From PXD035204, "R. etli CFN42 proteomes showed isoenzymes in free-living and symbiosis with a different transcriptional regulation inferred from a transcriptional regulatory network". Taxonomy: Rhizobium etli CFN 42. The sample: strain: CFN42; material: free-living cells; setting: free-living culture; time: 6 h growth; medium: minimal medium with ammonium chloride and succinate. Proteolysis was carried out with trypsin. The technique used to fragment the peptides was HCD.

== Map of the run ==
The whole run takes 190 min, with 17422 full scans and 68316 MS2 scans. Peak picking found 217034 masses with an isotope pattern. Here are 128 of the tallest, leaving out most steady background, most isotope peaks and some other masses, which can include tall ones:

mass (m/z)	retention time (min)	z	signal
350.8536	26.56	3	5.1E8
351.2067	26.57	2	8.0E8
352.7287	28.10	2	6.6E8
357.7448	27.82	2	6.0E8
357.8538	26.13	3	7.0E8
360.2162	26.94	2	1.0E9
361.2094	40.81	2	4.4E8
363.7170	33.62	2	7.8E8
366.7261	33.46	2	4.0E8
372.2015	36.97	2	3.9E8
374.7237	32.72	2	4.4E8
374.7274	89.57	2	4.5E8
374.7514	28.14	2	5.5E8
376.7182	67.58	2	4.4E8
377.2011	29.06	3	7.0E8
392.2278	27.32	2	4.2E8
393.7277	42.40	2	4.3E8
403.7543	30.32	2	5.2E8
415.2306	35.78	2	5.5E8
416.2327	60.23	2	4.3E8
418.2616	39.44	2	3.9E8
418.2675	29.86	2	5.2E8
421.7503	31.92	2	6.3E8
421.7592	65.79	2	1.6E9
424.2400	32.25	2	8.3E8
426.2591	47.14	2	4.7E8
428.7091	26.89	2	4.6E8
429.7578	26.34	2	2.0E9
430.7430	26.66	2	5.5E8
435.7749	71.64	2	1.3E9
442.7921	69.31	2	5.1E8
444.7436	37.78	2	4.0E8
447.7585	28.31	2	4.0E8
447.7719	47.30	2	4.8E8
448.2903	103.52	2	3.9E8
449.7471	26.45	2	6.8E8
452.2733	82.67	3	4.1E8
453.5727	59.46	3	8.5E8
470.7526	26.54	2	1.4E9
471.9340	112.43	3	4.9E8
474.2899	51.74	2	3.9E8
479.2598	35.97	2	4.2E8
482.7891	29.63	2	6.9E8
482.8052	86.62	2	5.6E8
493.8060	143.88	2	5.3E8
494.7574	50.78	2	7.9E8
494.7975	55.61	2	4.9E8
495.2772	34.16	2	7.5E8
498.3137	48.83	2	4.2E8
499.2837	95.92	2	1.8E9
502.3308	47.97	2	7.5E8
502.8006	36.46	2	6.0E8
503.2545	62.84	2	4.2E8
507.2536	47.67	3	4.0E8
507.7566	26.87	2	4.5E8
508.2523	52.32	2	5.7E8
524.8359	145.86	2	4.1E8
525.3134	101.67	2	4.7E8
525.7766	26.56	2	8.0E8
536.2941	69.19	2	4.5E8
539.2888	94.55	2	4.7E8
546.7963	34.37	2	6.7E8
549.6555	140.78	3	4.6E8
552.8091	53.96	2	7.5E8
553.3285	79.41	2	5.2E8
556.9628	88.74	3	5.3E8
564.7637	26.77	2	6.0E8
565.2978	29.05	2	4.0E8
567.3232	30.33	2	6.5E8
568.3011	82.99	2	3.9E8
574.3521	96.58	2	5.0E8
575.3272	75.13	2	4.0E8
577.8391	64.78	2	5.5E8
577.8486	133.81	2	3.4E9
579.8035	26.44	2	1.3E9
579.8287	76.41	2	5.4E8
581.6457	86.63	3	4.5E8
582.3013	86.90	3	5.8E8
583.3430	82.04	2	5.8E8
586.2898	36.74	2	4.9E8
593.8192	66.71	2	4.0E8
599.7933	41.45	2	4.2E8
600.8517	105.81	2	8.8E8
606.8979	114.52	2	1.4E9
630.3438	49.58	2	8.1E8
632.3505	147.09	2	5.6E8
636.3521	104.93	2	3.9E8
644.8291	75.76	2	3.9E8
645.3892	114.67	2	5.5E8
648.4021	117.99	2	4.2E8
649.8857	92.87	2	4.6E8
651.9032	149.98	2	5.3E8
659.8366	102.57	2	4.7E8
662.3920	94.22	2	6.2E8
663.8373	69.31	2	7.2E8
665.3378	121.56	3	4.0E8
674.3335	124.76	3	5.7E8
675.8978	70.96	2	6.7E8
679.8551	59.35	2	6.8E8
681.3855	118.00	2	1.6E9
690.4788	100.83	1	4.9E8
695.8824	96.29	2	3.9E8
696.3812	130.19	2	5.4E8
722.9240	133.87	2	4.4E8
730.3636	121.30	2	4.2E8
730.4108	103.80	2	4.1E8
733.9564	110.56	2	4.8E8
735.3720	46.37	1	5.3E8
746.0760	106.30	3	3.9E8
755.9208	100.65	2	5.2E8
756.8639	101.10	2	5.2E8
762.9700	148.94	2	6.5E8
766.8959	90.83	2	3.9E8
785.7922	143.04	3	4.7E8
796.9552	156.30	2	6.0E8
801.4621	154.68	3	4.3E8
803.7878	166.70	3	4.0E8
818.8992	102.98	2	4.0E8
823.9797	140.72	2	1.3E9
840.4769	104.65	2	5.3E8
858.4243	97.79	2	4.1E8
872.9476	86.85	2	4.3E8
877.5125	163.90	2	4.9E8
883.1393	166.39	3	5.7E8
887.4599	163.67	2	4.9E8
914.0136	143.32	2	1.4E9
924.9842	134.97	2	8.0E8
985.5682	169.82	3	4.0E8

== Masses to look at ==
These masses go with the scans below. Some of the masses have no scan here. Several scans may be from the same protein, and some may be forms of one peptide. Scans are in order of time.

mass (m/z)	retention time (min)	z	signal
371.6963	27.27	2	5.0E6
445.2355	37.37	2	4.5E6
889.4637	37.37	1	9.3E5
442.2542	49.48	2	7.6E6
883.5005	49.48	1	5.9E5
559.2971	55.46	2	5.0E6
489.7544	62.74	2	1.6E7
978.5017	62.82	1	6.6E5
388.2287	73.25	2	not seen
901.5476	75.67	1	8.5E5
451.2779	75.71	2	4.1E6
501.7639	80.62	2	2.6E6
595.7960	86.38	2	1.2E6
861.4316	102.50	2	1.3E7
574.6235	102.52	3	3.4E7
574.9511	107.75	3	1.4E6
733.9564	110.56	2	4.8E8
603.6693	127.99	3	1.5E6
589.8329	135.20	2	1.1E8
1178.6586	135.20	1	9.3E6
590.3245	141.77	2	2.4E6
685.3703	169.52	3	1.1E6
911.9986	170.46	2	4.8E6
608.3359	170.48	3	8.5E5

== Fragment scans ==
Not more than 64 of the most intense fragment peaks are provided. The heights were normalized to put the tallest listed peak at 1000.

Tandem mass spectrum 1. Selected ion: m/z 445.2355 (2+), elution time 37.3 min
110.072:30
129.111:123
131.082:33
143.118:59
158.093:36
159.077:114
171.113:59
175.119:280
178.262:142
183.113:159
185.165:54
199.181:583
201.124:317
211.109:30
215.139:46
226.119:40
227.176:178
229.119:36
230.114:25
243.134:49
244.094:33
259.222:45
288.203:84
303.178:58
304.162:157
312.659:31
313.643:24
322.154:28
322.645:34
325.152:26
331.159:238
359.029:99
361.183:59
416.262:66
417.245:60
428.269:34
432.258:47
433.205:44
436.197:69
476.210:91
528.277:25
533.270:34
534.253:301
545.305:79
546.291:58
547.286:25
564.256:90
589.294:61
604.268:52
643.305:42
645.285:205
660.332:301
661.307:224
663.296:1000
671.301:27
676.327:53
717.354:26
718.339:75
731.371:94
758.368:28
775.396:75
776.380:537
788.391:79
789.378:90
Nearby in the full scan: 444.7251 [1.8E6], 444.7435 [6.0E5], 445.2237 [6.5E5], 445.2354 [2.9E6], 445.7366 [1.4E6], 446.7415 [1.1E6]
Fragment matches: y1 +R = 175.119, y2 +E = 304.162, y3 +Q[+0.9840] = 433.205, y4 +T = 534.253, y5 +E = 663.296, y6 +L = 776.380, b2 +IL = 227.176, y1-17 = 158.093, y5-18 = 645.285, y6-18 = 758.368, a2 = 199.181, internal-LE-28 = 215.139, internal-LE = 243.134
Possible peptides:
#1 ILETQ[+0.9840]ER	secure
Source protein: UTP--glucose-1-phosphate uridylyltransferase (exoN, Q2K4B9)

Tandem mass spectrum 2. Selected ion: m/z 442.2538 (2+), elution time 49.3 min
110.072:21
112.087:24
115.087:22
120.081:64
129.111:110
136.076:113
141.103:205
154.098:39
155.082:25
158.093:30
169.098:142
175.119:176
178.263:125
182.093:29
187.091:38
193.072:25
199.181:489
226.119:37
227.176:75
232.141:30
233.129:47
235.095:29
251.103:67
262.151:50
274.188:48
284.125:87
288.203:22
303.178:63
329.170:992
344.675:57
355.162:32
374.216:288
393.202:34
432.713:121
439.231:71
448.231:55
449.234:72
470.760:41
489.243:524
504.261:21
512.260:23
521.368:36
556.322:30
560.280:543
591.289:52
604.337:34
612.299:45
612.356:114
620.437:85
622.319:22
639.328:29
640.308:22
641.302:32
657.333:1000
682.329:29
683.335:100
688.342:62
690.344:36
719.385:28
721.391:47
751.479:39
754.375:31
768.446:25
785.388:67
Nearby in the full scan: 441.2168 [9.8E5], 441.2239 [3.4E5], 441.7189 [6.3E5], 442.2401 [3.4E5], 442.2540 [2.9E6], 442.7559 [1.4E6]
Fragment matches: y1 +R = 175.119, y2 +G = 232.141, y3 +A = 303.178, y4 +A = 374.216, y5 +D = 489.243, y6 +A = 560.280, y7 +P = 657.333, y7^2+ = 329.170, b2 +LI = 227.176, y1-17 = 158.093, y7-18 = 639.328, y7-17 = 640.308, a2 = 199.181, internal-PA-28 = 141.103, internal-PA = 169.098, internal-PAD = 284.125, internal-PADA = 355.162, immonium R-17 = 112.087
Possible peptides:
#1 LIPADAAGR	secure
Source protein: Glutathione S-transferase protein (gstch3, Q2KC00)

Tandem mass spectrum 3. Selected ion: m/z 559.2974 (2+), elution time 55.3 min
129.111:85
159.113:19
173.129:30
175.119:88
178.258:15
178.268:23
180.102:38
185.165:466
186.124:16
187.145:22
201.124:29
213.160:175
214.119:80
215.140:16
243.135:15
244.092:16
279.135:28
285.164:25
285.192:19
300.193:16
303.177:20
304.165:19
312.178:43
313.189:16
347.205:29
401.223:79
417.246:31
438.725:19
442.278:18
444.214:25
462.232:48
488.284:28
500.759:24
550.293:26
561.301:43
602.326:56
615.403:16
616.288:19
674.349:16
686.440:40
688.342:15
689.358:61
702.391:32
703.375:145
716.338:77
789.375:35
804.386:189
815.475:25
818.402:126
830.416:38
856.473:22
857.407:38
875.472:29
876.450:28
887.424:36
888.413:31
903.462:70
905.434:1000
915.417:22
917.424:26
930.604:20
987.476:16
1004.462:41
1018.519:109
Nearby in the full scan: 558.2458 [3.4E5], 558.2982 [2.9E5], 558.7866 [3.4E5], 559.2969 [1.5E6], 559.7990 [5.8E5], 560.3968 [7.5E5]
Fragment matches: y1 +R = 175.119, y2 +E = 304.165, y3 +I = 417.246, y4 +A = 488.284, y5 +N = 602.326, y6 +T = 703.375, y7 +D = 818.402, y8 +S = 905.434, y9 +L = 1018.519, b2 +VL = 213.160, b3 +S = 300.193, y8-18 = 887.424, y8-17 = 888.413, y8-18^2+ = 444.214, y9-18^2+ = 500.759, a2 = 185.165, parent-18^2+ = 550.293, internal-LS-28 = 173.129, internal-LS = 201.124, internal-IE-28 = 215.140, internal-IE = 243.135
Possible peptides:
#1 VLSDTNAIER	secure
Source protein: Probable RNA methyltransferase-sun protein (RHE_CH04109, Q2K2T4)

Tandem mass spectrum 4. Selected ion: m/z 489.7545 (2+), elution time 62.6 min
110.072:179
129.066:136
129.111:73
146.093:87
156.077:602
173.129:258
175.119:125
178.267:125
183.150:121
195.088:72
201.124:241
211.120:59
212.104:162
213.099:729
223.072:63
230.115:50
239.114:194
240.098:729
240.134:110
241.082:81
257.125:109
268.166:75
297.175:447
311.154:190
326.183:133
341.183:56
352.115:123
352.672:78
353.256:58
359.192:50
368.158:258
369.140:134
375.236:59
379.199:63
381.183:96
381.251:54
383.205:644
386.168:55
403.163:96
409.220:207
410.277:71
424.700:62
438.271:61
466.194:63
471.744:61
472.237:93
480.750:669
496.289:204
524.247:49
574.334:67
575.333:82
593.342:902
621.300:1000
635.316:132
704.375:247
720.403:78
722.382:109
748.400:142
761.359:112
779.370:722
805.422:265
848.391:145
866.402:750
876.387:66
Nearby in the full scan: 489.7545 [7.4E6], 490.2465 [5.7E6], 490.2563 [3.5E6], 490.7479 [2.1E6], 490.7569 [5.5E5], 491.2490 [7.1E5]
Fragment matches: y1 +H = 156.077, y2 +G = 213.099, y3 +L = 326.183, y4 +G = 383.205, y5 +L = 496.289, y6 +P = 593.342, y6^2+ = 297.175, y7 +E = 722.382, b2 +QQ = 257.125, b3 +E = 386.168, y2-18 = 195.088, y7-18 = 704.375, b2-18 = 239.114, b2-17 = 240.098, b3-18 = 368.158, b3-17 = 369.140, b4-17 = 466.194, b6-18 = 635.316, b7-18 = 748.400, b8-18 = 805.422, parent-18^2+ = 480.750, internal-PLG = 268.166, internal-PLGL = 381.251, internal-PLGLG = 438.271, immonium H = 110.072
Possible peptides:
#1 QQEPLGLGH	secure
Source protein: UTP--glucose-1-phosphate uridylyltransferase (exoN, Q2K4B9)

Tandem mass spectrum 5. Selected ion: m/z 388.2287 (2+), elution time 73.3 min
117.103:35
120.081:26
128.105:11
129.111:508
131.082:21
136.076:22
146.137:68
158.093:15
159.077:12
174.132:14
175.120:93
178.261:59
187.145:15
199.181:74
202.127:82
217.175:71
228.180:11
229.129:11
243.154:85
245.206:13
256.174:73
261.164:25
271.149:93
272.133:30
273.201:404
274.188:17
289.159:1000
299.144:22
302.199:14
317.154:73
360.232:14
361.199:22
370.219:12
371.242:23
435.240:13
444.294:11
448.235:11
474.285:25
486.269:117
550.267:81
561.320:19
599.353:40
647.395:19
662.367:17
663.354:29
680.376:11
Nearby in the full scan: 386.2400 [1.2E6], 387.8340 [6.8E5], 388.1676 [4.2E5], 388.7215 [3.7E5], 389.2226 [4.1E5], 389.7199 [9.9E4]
Fragment matches: y1 +R = 175.120, y5 = 561.320, y6 +T = 662.367, y1-17 = 158.093, a2 = 187.145
Possible peptides:
#1 LTVMVGR	uncertain
Source protein: Anti-sigma factor RsiW (GGE46_000195, A0A7W6Y555), if the peptide is right

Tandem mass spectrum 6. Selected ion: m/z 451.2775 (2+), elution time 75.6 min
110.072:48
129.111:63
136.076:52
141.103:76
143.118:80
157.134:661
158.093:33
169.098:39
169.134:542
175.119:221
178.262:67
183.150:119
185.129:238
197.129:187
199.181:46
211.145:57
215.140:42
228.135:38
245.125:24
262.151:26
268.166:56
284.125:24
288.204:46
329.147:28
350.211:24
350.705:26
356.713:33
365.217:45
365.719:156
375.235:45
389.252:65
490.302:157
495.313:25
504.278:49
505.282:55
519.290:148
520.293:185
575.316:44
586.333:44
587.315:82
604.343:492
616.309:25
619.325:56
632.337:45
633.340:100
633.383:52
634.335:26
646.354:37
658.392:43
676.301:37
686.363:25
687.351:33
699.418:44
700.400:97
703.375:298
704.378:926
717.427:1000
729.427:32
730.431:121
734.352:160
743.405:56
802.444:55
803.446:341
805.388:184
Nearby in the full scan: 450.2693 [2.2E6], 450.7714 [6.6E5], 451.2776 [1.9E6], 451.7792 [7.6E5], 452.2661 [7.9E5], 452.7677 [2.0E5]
Fragment matches: y1 +R = 175.119, y2 +L = 288.204, y3 +T = 389.252, y4 +T = 490.302, y5 +N = 604.343, y6 +L = 717.427, b2 +AI = 185.129, y1-17 = 158.093, y5-18 = 586.333, y5-17 = 587.315, y6-18 = 699.418, y6-17 = 700.400, y6-18^2+ = 350.211, y6-17^2+ = 350.705, a2 = 157.134
Possible peptides:
#1 AILNTTLR	secure
Source protein: Probable RNA methyltransferase-sun protein (RHE_CH04109, Q2K2T4)

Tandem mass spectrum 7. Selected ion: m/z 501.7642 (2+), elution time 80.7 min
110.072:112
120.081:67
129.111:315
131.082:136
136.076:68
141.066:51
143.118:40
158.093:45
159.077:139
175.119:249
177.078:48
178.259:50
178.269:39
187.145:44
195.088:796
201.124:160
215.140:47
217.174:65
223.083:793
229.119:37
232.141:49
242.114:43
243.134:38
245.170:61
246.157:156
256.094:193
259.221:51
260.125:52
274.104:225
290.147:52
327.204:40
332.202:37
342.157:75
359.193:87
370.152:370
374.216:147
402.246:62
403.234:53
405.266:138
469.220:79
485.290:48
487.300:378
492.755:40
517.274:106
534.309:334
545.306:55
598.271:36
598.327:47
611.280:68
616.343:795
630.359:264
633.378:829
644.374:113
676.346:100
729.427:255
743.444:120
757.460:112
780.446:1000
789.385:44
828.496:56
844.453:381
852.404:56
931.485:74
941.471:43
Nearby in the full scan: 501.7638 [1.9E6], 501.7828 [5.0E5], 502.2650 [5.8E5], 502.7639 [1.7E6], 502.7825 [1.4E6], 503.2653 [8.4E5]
Fragment matches: y1 +R = 175.119, y2 +A = 246.157, y3 +Q = 374.216, y4 +I = 487.300, y5 +E = 616.343, y6 +I = 729.427, y7 +D = 844.453, y8 +S = 931.485, b2 +AS = 159.077, b3 +D = 274.104, y1-17 = 158.093, y5-18 = 598.327, b2-18 = 141.066, b3-18 = 256.094, a2 = 131.082, parent-18^2+ = 492.755
Possible peptides:
#1 ASDIEIQAR	secure
Source protein: ATP-dependent Clp protease proteolytic subunit 3 (clpP3, Q2K5Q0)

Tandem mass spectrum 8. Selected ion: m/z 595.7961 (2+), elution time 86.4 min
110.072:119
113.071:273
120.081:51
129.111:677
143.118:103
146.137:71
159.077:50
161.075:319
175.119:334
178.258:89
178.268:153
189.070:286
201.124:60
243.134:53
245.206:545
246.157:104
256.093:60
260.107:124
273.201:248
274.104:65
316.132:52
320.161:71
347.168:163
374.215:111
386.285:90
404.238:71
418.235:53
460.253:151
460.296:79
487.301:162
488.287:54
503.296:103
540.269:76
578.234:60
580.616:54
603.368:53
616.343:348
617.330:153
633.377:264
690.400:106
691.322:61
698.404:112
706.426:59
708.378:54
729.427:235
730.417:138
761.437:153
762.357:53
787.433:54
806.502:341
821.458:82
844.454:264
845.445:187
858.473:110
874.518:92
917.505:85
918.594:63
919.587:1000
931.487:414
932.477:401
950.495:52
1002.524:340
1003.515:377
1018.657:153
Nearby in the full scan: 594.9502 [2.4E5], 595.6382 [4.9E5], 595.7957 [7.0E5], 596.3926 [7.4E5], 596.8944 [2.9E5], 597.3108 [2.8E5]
Against scan 7, this peptide measures about 188.06 Da heavier. Recurring here: scan 7's y1, y2, y3, y4, y5, y6, y7 and y8.
Fragment matches: y1 +R = 175.119, y2 +A = 246.157, y3 +Q = 374.215, y4 +I = 487.301, y5 +E = 616.343, y6 +I = 729.427, y7 +D = 844.454, y8 +S = 931.487, y9 +A = 1002.524, b2 +GM = 189.070, b3 +A = 260.107, a2 = 161.075, internal-ASD-18 = 256.093, internal-ASD = 274.104
Possible peptides:
#1 GMASDIEIQAR	secure
Source protein: ATP-dependent Clp protease proteolytic subunit 3 (clpP3, Q2K5Q0)

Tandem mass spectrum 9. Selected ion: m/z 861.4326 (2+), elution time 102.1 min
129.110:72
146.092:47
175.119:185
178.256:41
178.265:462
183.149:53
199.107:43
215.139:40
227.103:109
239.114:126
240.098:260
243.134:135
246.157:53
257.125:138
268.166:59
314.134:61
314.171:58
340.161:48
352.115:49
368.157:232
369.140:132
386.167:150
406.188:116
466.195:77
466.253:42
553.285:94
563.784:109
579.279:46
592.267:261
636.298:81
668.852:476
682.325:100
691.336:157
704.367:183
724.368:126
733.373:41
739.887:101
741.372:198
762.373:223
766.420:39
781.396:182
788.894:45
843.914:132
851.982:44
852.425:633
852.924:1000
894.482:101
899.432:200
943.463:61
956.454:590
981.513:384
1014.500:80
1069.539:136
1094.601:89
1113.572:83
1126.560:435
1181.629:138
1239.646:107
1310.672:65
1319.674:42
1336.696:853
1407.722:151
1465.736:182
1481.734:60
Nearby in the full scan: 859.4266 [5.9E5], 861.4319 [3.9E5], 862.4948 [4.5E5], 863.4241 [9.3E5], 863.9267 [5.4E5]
Compared with scan 4, this peptide measures about 743.36 Da heavier. Shared peaks include that scan's b2 and b3. Moved by the same mass: scan 4's y1 to 899.432 (y7 here), y2 to 956.454 (y8 here), y3 to 1069.539 (y9 here), y4 to 1126.560 (y10 here), y5 to 1239.646 (y11 here).
Fragment matches: y1 +R = 175.119, y2 +A = 246.157, y3 +C[+57.0215] = 406.188, y4 +W = 592.267, y5 +V = 691.336, y6 +A = 762.373, y7 +H = 899.432, y8 +G = 956.454, y9 +L = 1069.539, y10 +G = 1126.560, y10^2+ = 563.784, y11 +L = 1239.646, y12 +P = 1336.696, y12^2+ = 668.852, y13 +E = 1465.736, y13^2+ = 733.373, b2 +QQ = 257.125, b3 +E = 386.167, y12-17 = 1319.674, y13-18^2+ = 724.368, y14-17^2+ = 788.894, b2-18 = 239.114, b2-17 = 240.098, b3-18 = 368.157, b3-17 = 369.140, b4-17 = 466.195, b5-17 = 579.279, b6-17 = 636.298, b9-17 = 943.463, b10-17 = 1014.500, b11-17 = 1113.572, parent-18^2+ = 852.425, parent-17^2+ = 852.924, internal-EP-28 = 199.107, internal-EP = 227.103, internal-PLG = 268.166
Possible peptides:
#1 QQEPLGLGHAVWC[+57.0215]AR	secure
Source protein: UTP--glucose-1-phosphate uridylyltransferase (exoN, Q2K4B9)

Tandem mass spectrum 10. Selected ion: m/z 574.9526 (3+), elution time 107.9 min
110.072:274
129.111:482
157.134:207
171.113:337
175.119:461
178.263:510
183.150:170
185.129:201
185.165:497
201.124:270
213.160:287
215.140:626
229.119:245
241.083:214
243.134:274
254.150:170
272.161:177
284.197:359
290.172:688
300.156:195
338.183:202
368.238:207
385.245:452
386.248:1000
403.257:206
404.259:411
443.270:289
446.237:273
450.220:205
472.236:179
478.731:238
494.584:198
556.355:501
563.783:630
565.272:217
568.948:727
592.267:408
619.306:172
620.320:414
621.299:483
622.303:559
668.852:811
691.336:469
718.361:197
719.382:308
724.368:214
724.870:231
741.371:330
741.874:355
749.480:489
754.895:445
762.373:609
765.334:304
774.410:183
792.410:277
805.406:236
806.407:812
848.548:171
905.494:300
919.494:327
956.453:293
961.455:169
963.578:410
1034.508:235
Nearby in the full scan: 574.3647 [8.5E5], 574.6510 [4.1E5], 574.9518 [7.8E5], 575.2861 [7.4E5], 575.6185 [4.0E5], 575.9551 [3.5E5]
Relative to scan 9, the neutral mass is about 0.99 Da heavier. The peaks in common include scan 9's y1, y4, y5, y6, y8, y10^2+ and y12^2+.
Fragment matches: y1 +R = 175.119, y4 +WC[+57.0215]A = 592.267, y5 +V = 691.336, y6 +A = 762.373, y7^2+ +H = 450.220, y8 +G = 956.453, y8^2+ = 478.731, y10^2+ +GL = 563.783, y11^2+ +L = 620.320, y12^2+ +P = 668.852, y12^3+ = 446.237, y13-18^2+ = 724.368, b2-17 = 241.083, b8-18 = 806.407, b9-18^2+ = 472.236, parent-18^3+ = 568.948, internal-LGL = 284.197, immonium H = 110.072, y13-18^2+ isotope = 724.870
Possible peptides:
#1 Q[+0.9840]QEPLGLGHAVWC[+57.0215]AR	uncertain
#2 QQ[+0.9840]EPLGLGHAVWC[+57.0215]AR	uncertain
These differ only in where the modification sits.
Source protein: UTP--glucose-1-phosphate uridylyltransferase (exoN, Q2K4B9)

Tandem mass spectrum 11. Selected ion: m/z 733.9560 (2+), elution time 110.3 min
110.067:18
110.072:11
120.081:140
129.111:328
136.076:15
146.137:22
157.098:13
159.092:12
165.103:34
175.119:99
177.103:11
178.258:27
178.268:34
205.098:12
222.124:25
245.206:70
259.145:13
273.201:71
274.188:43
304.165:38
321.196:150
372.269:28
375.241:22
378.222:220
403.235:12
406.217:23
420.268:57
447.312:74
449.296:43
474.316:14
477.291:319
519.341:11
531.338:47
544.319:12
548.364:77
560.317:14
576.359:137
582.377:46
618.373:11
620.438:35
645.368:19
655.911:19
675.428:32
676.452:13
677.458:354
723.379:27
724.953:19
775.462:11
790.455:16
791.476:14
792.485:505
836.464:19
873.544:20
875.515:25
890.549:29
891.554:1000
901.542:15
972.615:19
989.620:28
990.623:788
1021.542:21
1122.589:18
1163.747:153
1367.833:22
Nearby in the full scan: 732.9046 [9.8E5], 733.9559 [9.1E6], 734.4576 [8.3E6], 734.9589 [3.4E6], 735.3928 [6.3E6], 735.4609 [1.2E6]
Fragment matches: no ion series assigned
Possible peptides: unidentified

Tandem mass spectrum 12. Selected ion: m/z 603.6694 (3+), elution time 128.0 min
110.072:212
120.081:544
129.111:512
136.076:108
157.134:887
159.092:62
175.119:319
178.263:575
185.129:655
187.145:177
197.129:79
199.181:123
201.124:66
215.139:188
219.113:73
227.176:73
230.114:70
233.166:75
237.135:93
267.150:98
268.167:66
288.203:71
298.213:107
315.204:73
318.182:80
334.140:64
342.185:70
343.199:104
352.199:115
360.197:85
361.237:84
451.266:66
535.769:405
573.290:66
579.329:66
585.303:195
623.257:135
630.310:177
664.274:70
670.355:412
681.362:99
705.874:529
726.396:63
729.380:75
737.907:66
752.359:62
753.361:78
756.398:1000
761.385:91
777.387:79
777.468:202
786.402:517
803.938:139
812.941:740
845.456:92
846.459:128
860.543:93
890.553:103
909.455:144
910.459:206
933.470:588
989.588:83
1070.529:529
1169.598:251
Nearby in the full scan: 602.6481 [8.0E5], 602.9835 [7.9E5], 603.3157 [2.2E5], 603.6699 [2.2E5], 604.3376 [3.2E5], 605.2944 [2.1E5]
Fragment matches: y1 +R = 175.119, y4 +NFH = 573.290, y5 +G = 630.310, y6 +V = 729.380, y7 +G = 786.402, y8 +F = 933.470, y9 +H = 1070.529, y9^2+ = 535.769, y10 +V = 1169.598, y10^2+ = 585.303, y12^2+ +GI = 670.355, y13^2+ +A = 705.874, y14^2+ +T = 756.398, y15^2+ +L = 812.941, b2 +AL = 185.129, b3 +L = 298.213, y15-18^2+ = 803.938, a2 = 157.134, internal-LT-28 = 187.145, internal-LT-18 = 197.129, internal-LL-28 = 199.181, internal-LT = 215.139, internal-LL = 227.176, internal-TAG = 230.114, internal-VH = 237.135, internal-LTAG = 343.199, immonium H = 110.072, immonium F = 120.081
Possible peptides:
#1 ALLTAGIVHFGVGNFHR	secure
Source protein: Mannitol 2-dehydrogenase protein (mtlK, Q2K403)

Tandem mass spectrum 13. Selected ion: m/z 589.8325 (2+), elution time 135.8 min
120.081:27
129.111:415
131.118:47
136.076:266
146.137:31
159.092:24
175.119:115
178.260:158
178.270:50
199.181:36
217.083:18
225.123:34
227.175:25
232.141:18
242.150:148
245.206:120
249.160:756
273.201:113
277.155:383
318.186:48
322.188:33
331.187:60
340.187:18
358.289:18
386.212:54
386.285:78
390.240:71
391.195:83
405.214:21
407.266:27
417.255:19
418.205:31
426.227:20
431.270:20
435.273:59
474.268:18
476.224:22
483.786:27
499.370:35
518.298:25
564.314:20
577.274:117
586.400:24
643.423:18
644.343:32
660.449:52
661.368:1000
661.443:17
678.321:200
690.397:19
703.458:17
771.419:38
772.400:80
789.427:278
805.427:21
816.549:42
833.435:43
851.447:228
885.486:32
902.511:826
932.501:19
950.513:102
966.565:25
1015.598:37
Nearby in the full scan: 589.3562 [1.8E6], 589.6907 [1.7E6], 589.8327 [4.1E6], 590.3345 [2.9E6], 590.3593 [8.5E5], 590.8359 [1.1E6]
Fragment matches: y1 +R = 175.119, y2 +F = 322.188, y3 +I = 435.273, y4 +E = 564.314, y5 +P = 661.368, y5^2+ = 331.187, y6 +Q = 789.427, y7 +L = 902.511, y8 +I = 1015.598, b2 +YI = 277.155, b3 +L = 390.240, b4 +Q = 518.298, y5-17 = 644.343, y6-18 = 771.419, y6-17 = 772.400, y6-18^2+ = 386.212, y7-17 = 885.486, a2 = 249.160, internal-IL-28 = 199.181, internal-IL = 227.175, internal-LQ = 242.150, internal-PEI = 340.187, immonium F = 120.081, immonium Y = 136.076
Possible peptides:
#1 YILQPEIFR	secure
Source protein: UTP--glucose-1-phosphate uridylyltransferase (exoN, Q2K4B9)

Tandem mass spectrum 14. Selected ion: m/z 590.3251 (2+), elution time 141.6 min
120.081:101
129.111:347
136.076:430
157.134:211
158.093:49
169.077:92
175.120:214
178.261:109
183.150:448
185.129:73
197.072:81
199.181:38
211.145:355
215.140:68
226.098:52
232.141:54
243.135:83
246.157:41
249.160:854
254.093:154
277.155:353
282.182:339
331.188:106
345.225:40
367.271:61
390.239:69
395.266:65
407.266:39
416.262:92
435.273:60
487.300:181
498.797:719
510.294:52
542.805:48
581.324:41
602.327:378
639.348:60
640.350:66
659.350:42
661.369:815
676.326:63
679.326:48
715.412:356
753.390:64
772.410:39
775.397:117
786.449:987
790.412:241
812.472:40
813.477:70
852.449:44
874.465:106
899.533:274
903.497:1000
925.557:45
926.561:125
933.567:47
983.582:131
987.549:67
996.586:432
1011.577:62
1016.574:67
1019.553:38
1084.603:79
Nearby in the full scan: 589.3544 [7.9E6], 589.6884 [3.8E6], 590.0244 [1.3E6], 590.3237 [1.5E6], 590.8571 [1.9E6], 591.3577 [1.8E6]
Against scan 13, this peptide measures about 0.99 Da heavier. The peaks in common include scan 13's b2, b3, y1, y3, y5 and y5^2+. Moved by the same mass: that scan's y6 to 790.412, y7 to 903.497, y8 to 1016.574.
Fragment matches: y1 +R = 175.120, y3 +IF = 435.273, y5 +PE = 661.369, y5^2+ = 331.188, y6 +Q[+0.9840] = 790.412, y7 +L = 903.497, y8 +I = 1016.574, b2 +YI = 277.155, b3 +L = 390.239, y1-17 = 158.093, a2 = 249.160, parent-18^2+ = 581.324, immonium F = 120.081, immonium Y = 136.076
Possible peptides:
#1 YILQ[+0.9840]PEIFR	secure
Source protein: UTP--glucose-1-phosphate uridylyltransferase (exoN, Q2K4B9)

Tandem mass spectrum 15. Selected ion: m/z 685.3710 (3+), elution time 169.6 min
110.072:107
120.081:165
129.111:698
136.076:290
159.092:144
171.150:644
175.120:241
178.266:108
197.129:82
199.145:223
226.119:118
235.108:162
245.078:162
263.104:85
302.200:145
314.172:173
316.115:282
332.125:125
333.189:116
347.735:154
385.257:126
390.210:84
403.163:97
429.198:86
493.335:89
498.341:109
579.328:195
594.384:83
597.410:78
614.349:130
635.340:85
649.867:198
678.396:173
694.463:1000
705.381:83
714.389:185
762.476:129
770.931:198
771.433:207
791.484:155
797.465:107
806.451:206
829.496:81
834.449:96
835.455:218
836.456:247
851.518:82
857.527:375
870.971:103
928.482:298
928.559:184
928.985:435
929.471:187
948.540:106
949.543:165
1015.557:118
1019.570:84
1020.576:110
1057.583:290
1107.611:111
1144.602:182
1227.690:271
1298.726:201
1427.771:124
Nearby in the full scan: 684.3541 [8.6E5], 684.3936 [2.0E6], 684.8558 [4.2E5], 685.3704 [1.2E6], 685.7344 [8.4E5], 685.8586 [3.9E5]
Fragment matches: y1 +R = 175.120, y3 +TG = 333.189, y5 +FV = 579.328, y6 +V = 678.396, y7 +L = 791.484, y9 +EH = 1057.583, y11 +GI = 1227.690, y11^2+ = 614.349, y12 +A = 1298.726, y12^2+ = 649.867, y13 +E = 1427.771, y13^2+ = 714.389, y14^2+ +L = 770.931, y15^2+ +A = 806.451, y16^2+ +E = 870.971, y17^2+ +D = 928.482, b2 +VV = 199.145, b3 +D = 314.172, y13-18^2+ = 705.381, a2 = 171.150, internal-DEA = 316.115, internal-DEAL = 429.198, immonium H = 110.072, immonium F = 120.081, y14^2+ isotope = 771.433, y17^2+ isotope = 928.985
Possible peptides:
#1 VVDEALEAGIEHLVFVTGR	uncertain
#2 VVDEAIEAGIEHLVFVTGR	uncertain
The sequence fits with Ile and with Leu.
Source protein: UTP--glucose-1-phosphate uridylyltransferase (exoN, Q2K4B9)

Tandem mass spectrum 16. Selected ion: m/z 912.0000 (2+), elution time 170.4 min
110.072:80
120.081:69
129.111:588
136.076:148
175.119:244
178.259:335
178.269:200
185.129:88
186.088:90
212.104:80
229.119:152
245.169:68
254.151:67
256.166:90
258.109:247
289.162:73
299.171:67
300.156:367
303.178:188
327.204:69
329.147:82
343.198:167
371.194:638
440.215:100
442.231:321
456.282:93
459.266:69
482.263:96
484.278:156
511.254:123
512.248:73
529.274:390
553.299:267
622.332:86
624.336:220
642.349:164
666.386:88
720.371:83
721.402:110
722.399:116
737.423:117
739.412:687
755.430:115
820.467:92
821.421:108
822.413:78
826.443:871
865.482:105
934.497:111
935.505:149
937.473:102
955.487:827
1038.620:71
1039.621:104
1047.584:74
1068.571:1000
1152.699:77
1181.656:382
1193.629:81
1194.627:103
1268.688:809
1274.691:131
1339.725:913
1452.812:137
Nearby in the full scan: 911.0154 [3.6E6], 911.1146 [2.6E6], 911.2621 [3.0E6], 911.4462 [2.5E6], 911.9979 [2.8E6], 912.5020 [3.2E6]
Fragment matches: y1 +R = 175.119, y3 +GA = 303.178, y5 +PE = 529.274, y7 +PL = 739.412, y8 +S = 826.443, y9 +E = 955.487, y10 +L = 1068.571, y12 +SL = 1268.688, y13 +A = 1339.725, y14 +I = 1452.812, b2 +ID = 229.119, b3 +A = 300.156, b4 +A = 371.194, b5 +I = 484.278, b7 +AS = 642.349, b8 +L = 755.430, b12 = 1181.656, y5-17 = 512.248, y7-18 = 721.402, y9-18 = 937.473, b7-18 = 624.336, b8-18 = 737.423, a4 = 343.198, a5 = 456.282, internal-AI = 185.129, internal-AAI = 256.166, internal-DAA = 258.109, internal-AAIA = 327.204
Possible peptides:
#1 IDAAIASLLESPLPEGAR	secure
Source protein: Probable RNA methyltransferase-sun protein (RHE_CH04109, Q2K2T4)

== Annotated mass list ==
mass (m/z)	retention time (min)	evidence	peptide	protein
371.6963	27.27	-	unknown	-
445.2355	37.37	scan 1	ILETQ[+0.9840]ER	exoN
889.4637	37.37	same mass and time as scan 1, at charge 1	ILETQ[+0.9840]ER	exoN
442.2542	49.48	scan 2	LIPADAAGR	gstch3
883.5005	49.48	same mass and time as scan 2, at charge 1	LIPADAAGR	gstch3
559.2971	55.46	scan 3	VLSDTNAIER	Probable RNA methyltransferase-sun protein (Q2K2T4)
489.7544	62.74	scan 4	QQEPLGLGH	exoN
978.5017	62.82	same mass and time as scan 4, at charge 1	QQEPLGLGH	exoN
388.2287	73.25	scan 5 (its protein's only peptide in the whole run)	LTVMVGR (uncertain)	Anti-sigma factor RsiW (A0A7W6Y555), if the peptide is right (rests on one peptide)
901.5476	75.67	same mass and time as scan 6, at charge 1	AILNTTLR	Probable RNA methyltransferase-sun protein (Q2K2T4)
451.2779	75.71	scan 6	AILNTTLR	Probable RNA methyltransferase-sun protein (Q2K2T4)
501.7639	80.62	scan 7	ASDIEIQAR	clpP3
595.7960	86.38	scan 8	GMASDIEIQAR	clpP3
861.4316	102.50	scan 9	QQEPLGLGHAVWC[+57.0215]AR	exoN
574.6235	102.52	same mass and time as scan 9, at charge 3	QQEPLGLGHAVWC[+57.0215]AR	exoN
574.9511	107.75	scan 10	Q[+0.9840]QEPLGLGHAVWC[+57.0215]AR (site uncertain)	exoN
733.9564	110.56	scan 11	unknown	-
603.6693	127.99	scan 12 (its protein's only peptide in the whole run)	ALLTAGIVHFGVGNFHR	mtlK (rests on one peptide)
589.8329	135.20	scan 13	YILQPEIFR	exoN
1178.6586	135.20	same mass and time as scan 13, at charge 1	YILQPEIFR	exoN
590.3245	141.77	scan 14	YILQ[+0.9840]PEIFR	exoN
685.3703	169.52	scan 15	VVDEALEAGIEHLVFVTGR (I or L uncertain)	exoN
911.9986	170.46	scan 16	IDAAIASLLESPLPEGAR	Probable RNA methyltransferase-sun protein (Q2K2T4)
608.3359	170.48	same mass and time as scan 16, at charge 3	IDAAIASLLESPLPEGAR	Probable RNA methyltransferase-sun protein (Q2K2T4)

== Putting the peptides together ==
- Scans 1, 4, 9, 10, 13, 14 and 15: 5 peptides of UTP--glucose-1-phosphate uridylyltransferase (exoN, Q2K4B9). These scans cover residues 44-62, 108-122 and 211-226 of its 295 residues.
- Scans 3, 6 and 16: 3 peptides of Probable RNA methyltransferase-sun protein (RHE_CH04109, Q2K2T4). These scans cover residues 77-84, 89-106 and 405-414 of its 464 residues.
- Scans 7 and 8: 2 peptides of ATP-dependent Clp protease proteolytic subunit 3 (clpP3, Q2K5Q0). These scans cover residues 129-139 of its 194 residues.